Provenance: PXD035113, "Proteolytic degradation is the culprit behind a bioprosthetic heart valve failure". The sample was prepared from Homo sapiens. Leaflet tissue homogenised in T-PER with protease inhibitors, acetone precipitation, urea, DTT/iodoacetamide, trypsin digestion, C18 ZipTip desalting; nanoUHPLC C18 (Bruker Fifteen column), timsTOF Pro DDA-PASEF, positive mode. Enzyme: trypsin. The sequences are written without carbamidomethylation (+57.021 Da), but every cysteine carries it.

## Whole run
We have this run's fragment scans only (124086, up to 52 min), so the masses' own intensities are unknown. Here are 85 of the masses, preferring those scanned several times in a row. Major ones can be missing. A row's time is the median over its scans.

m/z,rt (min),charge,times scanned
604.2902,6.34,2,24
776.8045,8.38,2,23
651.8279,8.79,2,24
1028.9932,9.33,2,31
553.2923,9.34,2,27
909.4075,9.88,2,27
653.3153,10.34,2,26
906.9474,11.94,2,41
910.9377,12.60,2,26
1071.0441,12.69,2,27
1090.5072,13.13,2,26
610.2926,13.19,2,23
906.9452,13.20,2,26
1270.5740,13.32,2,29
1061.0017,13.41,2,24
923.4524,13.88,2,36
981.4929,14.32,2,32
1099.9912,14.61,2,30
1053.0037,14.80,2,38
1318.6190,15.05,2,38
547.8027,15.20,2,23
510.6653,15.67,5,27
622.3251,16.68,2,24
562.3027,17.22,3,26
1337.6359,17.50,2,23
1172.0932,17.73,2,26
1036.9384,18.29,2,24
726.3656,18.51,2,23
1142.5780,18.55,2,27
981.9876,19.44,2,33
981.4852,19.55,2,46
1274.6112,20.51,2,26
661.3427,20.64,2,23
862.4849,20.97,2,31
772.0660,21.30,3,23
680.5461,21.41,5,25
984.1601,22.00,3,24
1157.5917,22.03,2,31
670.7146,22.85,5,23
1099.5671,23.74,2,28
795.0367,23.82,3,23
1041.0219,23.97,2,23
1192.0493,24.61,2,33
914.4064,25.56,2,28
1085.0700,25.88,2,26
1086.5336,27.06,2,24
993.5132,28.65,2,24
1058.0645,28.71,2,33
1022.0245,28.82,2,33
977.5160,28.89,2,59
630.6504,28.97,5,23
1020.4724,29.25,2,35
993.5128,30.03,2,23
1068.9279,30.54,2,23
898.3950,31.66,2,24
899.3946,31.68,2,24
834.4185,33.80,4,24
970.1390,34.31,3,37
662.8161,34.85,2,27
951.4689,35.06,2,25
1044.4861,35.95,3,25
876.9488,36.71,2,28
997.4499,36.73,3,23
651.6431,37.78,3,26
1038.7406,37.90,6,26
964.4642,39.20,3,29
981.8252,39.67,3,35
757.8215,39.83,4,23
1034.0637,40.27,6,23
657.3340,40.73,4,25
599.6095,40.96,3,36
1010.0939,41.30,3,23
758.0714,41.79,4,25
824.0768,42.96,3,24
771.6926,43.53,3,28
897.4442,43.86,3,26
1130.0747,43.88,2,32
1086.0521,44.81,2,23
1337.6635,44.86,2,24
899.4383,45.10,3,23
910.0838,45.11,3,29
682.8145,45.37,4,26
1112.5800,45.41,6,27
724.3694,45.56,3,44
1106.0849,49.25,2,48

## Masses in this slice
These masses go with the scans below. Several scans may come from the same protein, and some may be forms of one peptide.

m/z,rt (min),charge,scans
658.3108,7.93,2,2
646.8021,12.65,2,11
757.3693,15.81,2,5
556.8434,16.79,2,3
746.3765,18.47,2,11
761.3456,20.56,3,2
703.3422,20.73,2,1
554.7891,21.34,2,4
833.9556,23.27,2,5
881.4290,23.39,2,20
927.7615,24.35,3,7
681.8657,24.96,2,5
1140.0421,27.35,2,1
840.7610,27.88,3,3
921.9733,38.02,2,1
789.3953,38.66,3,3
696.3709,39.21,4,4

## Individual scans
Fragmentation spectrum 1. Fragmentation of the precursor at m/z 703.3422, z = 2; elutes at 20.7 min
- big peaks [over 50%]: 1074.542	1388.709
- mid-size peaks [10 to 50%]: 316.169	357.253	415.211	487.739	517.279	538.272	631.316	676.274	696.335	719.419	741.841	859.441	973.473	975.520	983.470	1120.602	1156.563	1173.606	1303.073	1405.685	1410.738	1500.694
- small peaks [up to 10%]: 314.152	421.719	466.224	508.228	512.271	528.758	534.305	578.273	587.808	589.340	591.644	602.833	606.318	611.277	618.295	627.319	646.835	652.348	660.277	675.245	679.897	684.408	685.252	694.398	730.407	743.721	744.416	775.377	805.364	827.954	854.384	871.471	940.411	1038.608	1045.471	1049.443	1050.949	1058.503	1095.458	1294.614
Best hit: MTVTDQVNCPKL 99%
Peak labels:
314.15	b3-H2O
357.25	y3
415.21	b4-H2O
517.28	y4
528.76	y9-H2O 2+
631.32	y5
730.41	y6
775.38	b7
973.47	y8
1049.44	b9
1074.54	y9
1156.56	y10-NH3
1173.61	y10
1405.69	parent

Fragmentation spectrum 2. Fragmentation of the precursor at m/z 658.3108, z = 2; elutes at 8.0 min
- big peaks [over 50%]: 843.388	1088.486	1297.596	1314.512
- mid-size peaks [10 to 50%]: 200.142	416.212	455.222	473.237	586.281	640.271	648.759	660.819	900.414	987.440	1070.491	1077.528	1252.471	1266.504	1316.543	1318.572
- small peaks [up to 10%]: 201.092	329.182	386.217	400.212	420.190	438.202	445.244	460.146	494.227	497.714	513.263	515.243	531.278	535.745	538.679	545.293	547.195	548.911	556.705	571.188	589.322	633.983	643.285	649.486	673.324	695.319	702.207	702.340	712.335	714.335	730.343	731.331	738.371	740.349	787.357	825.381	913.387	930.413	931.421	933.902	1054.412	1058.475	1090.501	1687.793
Best hit: GTAVSGEEAEHTK 45%
Peak labels:
329.18	b4
416.21	b5
445.24	a6
455.22	b6-H2O
473.24	b6
494.23	y9 2+
714.34	y6
731.33	b8
825.38	y7-H2O
843.39	y7
900.41	y8
913.39	b10-H2O
987.44	y9

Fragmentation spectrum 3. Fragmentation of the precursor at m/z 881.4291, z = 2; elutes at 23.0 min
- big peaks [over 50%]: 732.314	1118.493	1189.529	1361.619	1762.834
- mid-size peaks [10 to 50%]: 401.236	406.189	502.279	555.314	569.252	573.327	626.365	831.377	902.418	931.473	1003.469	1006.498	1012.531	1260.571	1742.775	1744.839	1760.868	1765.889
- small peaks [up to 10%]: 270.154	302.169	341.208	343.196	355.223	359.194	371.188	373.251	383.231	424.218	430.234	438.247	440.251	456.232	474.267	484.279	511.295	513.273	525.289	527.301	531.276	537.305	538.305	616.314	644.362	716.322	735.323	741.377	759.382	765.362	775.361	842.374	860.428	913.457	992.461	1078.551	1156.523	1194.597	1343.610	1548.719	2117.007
Best hit: unidentified

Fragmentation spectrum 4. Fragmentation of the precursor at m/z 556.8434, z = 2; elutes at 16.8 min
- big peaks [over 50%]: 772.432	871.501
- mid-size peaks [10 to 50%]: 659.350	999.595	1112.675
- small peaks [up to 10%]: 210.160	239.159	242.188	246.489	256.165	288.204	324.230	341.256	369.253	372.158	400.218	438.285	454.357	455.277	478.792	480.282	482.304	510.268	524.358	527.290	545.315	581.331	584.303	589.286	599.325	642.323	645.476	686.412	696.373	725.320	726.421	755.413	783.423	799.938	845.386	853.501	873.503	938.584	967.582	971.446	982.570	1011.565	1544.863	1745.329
Best hit: IKVLNQELR 99%
Peak labels:
242.19	b2
288.20	y2
324.23	b3-NH3
341.26	b3
400.22	y3-NH3
527.29	y4-H2O
545.32	y4
642.32	y5-NH3
659.35	y5
755.41	y6-NH3
772.43	y6
853.50	y7-H2O
871.50	y7
938.58	b8
982.57	y8-NH3
999.60	y8

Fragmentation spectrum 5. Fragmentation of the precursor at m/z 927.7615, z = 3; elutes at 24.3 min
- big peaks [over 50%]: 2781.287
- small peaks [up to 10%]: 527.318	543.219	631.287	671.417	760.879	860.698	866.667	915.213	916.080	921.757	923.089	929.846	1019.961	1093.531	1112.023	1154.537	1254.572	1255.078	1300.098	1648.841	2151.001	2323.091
Best hit: WSGQTAICDNGAGYCSN(+0.98)PGIPIGTRK 35%; or WSGQTAICDN(+0.98)GAGYCSNPGIPIGTRK 10%
The peaks do not settle the modification site.
Peak labels (top candidate):
543.22	b5-NH3
631.29	b6
671.42	y6
760.88	y14 2+
921.76	parent-H2O 3+
1254.57	y24 2+
1648.84	y16
2151.00	y20
2323.09	y22
2781.29	parent

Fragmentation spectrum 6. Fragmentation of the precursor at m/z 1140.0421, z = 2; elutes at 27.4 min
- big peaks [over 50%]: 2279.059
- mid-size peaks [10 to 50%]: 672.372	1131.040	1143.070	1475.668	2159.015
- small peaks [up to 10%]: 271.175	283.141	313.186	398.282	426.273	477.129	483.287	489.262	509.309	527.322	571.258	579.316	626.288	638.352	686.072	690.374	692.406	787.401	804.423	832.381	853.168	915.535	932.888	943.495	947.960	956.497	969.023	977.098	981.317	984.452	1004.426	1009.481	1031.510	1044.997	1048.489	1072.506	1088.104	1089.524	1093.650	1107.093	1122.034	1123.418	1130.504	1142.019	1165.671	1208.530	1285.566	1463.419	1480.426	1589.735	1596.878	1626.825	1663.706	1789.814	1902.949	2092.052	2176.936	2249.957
Best hit: AIQLTYNPDESSKPNMIDAAT 99%
Peak labels:
313.19	b3
426.27	b4
509.31	b5-H2O
527.32	b5
571.26	internal-PNMID
672.37	b6-H2O
690.37	b6
787.40	b7-NH3
804.42	b7
832.38	y8
1009.48	b18 2+
1045.00	b19 2+
1131.04	parent-H2O 2+
1475.67	y14
1589.74	y15
1789.81	b16
1902.95	b17

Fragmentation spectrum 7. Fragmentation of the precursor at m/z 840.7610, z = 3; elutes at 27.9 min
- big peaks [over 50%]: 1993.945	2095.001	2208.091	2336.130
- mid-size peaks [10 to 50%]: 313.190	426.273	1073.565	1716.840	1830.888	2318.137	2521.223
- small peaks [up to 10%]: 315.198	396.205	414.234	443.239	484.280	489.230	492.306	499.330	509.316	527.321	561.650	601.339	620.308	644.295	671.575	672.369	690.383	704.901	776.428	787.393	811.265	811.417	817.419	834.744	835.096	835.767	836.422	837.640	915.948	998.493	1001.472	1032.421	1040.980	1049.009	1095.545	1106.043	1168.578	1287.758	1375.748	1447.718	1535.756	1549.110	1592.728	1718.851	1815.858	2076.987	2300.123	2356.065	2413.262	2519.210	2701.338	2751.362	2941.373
Compared with scan 6, the neutral mass is about 241.19 Da heavier. Shared peaks include scan 6's b3, b4, b5 and b6. Shifted by that mass: scan 6's y8 to 1073.57 (y10 here), y14 to 1716.84 (y16 here), y15 to 1830.89 (y17 here).
Best hit: AIQLTYNPDESSKPNMIDAATLK 90%
Peak labels:
313.19	b3
426.27	b4
509.32	b5-H2O
527.32	b5
601.34	y11 2+
672.37	b6-H2O
690.38	b6
787.39	b7-NH3
834.74	parent-H2O 3+
835.10	parent-NH3 3+
915.95	y17 2+
998.49	b9-H2O
1073.57	y10
1095.55	y20-H2O 2+
1168.58	y21 2+
1375.75	y13
1447.72	b13
1716.84	y16
1830.89	y17
1993.95	y18
2076.99	y19-H2O
2095.00	y19
2208.09	y20
2318.14	y21-H2O
2336.13	y21

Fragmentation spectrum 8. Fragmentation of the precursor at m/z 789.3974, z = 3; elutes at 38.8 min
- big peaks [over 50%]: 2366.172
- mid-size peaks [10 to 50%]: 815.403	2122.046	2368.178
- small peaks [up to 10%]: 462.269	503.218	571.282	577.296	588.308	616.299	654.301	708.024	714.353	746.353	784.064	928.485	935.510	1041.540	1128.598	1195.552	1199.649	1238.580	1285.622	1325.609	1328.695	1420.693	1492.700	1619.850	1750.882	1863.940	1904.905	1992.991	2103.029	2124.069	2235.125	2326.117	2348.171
Best hit: MLEEIMKYEASILTHDSSIR 99%
Peak labels:
462.27	y4
503.22	b4
577.30	y5
588.31	a5
616.30	b5
654.30	b11-H2O 2+
708.02	y18 3+
714.35	y6
815.40	y7
928.49	y8
1128.60	y10
1199.65	y11
1238.58	b10
1325.61	b11
1328.70	y12
1420.69	b12-H2O
1619.85	y14
1750.88	y15
1863.94	y16
1904.91	b16
1992.99	y17
2122.05	y18
2235.13	y19
2366.17	parent

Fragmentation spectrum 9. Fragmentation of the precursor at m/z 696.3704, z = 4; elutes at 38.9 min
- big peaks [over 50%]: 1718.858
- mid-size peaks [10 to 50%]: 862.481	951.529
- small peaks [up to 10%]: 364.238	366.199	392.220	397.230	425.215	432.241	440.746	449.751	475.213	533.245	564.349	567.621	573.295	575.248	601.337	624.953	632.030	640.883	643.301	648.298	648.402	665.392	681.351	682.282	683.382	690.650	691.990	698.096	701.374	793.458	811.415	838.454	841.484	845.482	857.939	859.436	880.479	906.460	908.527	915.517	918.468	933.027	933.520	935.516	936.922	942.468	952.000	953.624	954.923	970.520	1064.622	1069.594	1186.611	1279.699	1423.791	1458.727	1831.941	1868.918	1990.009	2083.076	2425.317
Best hit: IHLISTQSAIPYALRVELEDWN(+0.98)GR 80%
Peak labels:
364.24	b3
397.23	b7 2+
432.24	b8-NH3 2+
440.75	b8 2+
533.25	y4
564.35	b5
665.39	b6
793.46	b7
811.42	y13 2+
862.48	b8-H2O
880.48	b8
933.52	b9-H2O
951.53	b9
952.00	y16 2+
1064.62	b10
1458.73	y12
1718.86	y14
1831.94	y15
1990.01	y17

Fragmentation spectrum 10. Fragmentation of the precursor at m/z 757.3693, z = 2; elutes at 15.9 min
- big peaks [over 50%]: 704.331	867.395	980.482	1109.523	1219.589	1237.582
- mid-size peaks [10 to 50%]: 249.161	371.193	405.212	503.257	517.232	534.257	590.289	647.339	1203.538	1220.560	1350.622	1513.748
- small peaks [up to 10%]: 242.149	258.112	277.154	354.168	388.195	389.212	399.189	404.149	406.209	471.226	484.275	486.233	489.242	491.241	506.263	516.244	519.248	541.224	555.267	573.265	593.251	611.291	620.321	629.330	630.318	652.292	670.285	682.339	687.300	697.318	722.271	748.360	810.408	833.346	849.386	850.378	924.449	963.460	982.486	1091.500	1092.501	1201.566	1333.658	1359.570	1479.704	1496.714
Best hit: YLQEIYNSNNQK 99%
Peak labels:
242.15	internal-LQ
249.16	a2
277.15	b2
371.19	internal-LQE
389.21	y3
405.21	b3
484.28	internal-LQEI
486.23	y4-NH3
503.26	y4
506.26	a4
516.24	b4-H2O
517.23	b4-NH3
534.26	b4
555.27	y9 2+
573.27	y5-NH3
590.29	y5
629.33	b5-H2O
630.32	b5-NH3
647.34	b5
687.30	y6-NH3
704.33	y6
748.36	parent-H2O 2+
810.41	b6
849.39	y7-H2O
850.38	y7-NH3
867.40	y7
924.45	b7
963.46	y8-NH3
980.48	y8
1091.50	y9-H2O
1092.50	y9-NH3
1109.52	y9
1220.56	y10-NH3
1237.58	y10

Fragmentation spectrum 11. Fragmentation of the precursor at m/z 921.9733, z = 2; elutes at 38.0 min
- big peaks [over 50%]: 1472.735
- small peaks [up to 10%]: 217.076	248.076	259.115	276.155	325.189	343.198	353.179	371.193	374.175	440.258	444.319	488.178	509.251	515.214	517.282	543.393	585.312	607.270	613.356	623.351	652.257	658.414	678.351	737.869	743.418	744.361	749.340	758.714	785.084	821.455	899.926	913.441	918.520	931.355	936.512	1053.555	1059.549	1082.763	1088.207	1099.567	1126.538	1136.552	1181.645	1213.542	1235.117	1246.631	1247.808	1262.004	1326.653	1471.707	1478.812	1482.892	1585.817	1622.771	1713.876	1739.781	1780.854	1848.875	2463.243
Best hit: EAGIPEFYDYDVALIK 90%
Peak labels:
343.20	a4
353.18	b4-H2O
371.19	b4
444.32	y4
543.39	y5
658.41	y6
744.36	b7
913.44	parent-NH3 2+
936.51	y8
1099.57	y9
1246.63	y10
1472.74	y12
1585.82	y13
1713.88	y15

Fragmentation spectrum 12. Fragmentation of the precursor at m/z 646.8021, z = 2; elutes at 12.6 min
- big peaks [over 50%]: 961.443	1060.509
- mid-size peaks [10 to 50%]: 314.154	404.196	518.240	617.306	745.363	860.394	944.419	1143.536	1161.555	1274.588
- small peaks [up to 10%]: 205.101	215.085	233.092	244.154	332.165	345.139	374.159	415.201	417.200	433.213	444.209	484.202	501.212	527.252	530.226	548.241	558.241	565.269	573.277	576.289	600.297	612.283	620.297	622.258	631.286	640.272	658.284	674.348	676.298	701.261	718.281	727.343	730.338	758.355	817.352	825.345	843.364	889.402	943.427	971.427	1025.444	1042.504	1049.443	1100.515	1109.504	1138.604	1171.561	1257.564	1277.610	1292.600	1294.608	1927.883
Compared with scan 1, the neutral mass is about 113.08 Da lighter. The peaks in common include that scan's b9. Moved by the same mass: scan 1's y4 to 404.20 (y3 here), y5 to 518.24 (y4 here), y8 to 860.39 (y7 here), y9 to 961.44 (y8 here), y10 to 1060.51 (y9 here).
Best hit: MTVTDQVNCPK 99%
Peak labels:
205.10	a2
215.09	b2-H2O
233.09	b2
314.15	b3-H2O
332.17	b3
345.14	internal-TDQ
404.20	y3
415.20	b4-H2O
417.20	internal-TVTD
433.21	b4
444.21	internal-VTDQ
501.21	y4-NH3
518.24	y4
530.23	b5-H2O
548.24	b5
617.31	y5
658.28	b6-H2O
676.30	b6
745.36	y6
843.36	y7-NH3
860.39	y7
889.40	b8
943.43	y8-H2O
944.42	y8-NH3
961.44	y8
1042.50	y9-H2O
1049.44	b9
1060.51	y9
1143.54	y10-H2O
1161.56	y10
1292.60	parent

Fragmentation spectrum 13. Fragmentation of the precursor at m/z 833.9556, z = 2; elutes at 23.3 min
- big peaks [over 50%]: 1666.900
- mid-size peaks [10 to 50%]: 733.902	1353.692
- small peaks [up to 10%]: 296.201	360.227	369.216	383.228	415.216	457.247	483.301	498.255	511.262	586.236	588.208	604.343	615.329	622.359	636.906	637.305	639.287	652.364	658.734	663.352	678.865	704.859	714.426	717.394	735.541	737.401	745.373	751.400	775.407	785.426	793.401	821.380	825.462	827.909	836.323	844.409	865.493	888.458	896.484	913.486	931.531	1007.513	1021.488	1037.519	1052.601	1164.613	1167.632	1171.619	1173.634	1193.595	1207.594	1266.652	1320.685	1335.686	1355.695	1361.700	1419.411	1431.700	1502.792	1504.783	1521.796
Best hit: VTISVDTSKNQFSLK 99%
Peak labels:
296.20	b3-H2O
383.23	b4-H2O
457.25	b9-H2O 2+
604.34	y5-H2O
615.33	b6
622.36	y5
733.90	y13 2+
775.41	y14-H2O 2+
913.49	b9-H2O
1173.63	b11
1266.65	y11
1320.69	b12
1335.69	y12-H2O
1353.69	y12
1502.79	b14-H2O
1666.90	parent

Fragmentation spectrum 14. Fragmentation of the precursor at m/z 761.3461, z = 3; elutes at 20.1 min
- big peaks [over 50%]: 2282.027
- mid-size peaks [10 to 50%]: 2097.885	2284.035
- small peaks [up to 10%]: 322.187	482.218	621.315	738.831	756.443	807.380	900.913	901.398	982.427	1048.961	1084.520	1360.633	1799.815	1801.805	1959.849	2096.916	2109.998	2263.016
Best hit: AIHCPRPHDFEN(+0.98)GEYWPR 40%
Peak labels:
322.19	b3
482.22	b4
621.32	y4
807.38	y6
900.91	y14 2+
1084.52	b9
1360.63	b11
2097.89	y16
2282.03	parent

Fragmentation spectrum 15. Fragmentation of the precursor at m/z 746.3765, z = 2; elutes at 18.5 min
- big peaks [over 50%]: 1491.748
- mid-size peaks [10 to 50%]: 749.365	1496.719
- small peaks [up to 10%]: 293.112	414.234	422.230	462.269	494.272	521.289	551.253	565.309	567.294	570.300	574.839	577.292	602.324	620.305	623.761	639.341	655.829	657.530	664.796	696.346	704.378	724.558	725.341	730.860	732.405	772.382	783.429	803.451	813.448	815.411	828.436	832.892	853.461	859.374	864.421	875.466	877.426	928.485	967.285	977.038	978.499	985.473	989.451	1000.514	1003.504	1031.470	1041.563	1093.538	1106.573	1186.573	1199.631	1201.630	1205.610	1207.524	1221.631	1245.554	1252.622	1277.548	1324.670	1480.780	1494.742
Compared with scan 8, this peptide measures about 874.43 Da lighter. Shared peaks include scan 8's y4, y5, y7, y8 and y11.
Best hit: YEASILTHDSSIR 90%
Peak labels:
293.11	b2
462.27	y4
521.29	y9 2+
577.29	y5
655.83	y12-H2O 2+
696.35	y6-H2O
815.41	y7
928.49	y8
1041.56	y9
1199.63	y11
1491.75	parent

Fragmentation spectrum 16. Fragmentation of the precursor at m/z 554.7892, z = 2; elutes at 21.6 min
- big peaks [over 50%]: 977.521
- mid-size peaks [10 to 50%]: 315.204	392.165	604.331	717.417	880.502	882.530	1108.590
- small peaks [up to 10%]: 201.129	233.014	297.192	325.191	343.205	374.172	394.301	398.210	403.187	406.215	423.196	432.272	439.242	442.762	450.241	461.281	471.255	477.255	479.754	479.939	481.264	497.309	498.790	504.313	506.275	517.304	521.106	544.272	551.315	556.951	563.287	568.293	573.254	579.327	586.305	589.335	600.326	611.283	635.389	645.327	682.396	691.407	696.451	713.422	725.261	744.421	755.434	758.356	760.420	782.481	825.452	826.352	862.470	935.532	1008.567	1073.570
Best hit: MPYISTTPAK 99%
Peak labels:
297.19	y3-H2O
315.20	y3
392.17	b3
517.30	y5
604.33	y6
717.42	y7
862.47	y8-H2O

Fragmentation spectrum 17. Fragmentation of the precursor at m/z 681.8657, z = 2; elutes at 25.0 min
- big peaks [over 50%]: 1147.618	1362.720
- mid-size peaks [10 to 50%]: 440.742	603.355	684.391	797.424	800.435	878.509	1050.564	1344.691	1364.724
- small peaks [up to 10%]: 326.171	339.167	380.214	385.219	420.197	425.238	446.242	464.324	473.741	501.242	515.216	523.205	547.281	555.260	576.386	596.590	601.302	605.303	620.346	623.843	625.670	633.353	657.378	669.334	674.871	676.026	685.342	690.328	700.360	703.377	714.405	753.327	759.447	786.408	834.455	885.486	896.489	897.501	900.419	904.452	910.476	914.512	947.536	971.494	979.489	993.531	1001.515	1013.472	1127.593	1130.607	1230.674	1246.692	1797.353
Best hit: HVIILMTDGLHN 50%
Peak labels:
555.26	y5
576.39	b5
900.42	y8
1230.67	b11
1362.72	parent

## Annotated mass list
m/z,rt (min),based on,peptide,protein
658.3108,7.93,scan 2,GTAVSGEEAEHTK (only a guess),"TCHHL1, if the peptide is right"
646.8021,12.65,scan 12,MTVTDQVNCPK,APOD
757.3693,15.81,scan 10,YLQEIYNSNNQK,FGG
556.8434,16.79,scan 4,IKVLNQELR,APOD
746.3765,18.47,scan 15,YEASILTHDSSIR,FGG
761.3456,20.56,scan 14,AIHCPRPHDFEN(+0.98)GEYWPR (only a guess),"CFB, if the peptide is right"
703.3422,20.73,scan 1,MTVTDQVNCPKL,APOD
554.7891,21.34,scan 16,MPYISTTPAK,ITGB1
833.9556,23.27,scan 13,VTISVDTSKNQFSLK,IGHV4-30-4 (or a close relative)
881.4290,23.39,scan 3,unassigned,-
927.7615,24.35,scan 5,WSGQTAICDNGAGYCSN(+0.98)PGIPIGTRK (only a guess),"CFB, if the peptide is right"
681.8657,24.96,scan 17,HVIILMTDGLHN (uncertain),"CFB, if the peptide is right"
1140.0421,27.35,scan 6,AIQLTYNPDESSKPNMIDAAT,FGG
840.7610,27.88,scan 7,AIQLTYNPDESSKPNMIDAATLK,FGG
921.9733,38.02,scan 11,EAGIPEFYDYDVALIK,CFB
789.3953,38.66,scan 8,MLEEIMKYEASILTHDSSIR,FGG
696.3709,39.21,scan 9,IHLISTQSAIPYALRVELEDWN(+0.98)GR (uncertain),"FGG, if the peptide is right"

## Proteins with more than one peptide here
- Scans 1, 4 and 12: 3 peptides of Apolipoprotein D (APOD, P05090). These scans cover residues 74-82 and 177-188 of its 189 residues.
- Scans 6, 7, 8, 10 and 15: 5 peptides of Fibrinogen gamma chain (FGG, P02679). These scans cover residues 89-111 and 115-146 of its 453 residues. Scan 9 may belong here too.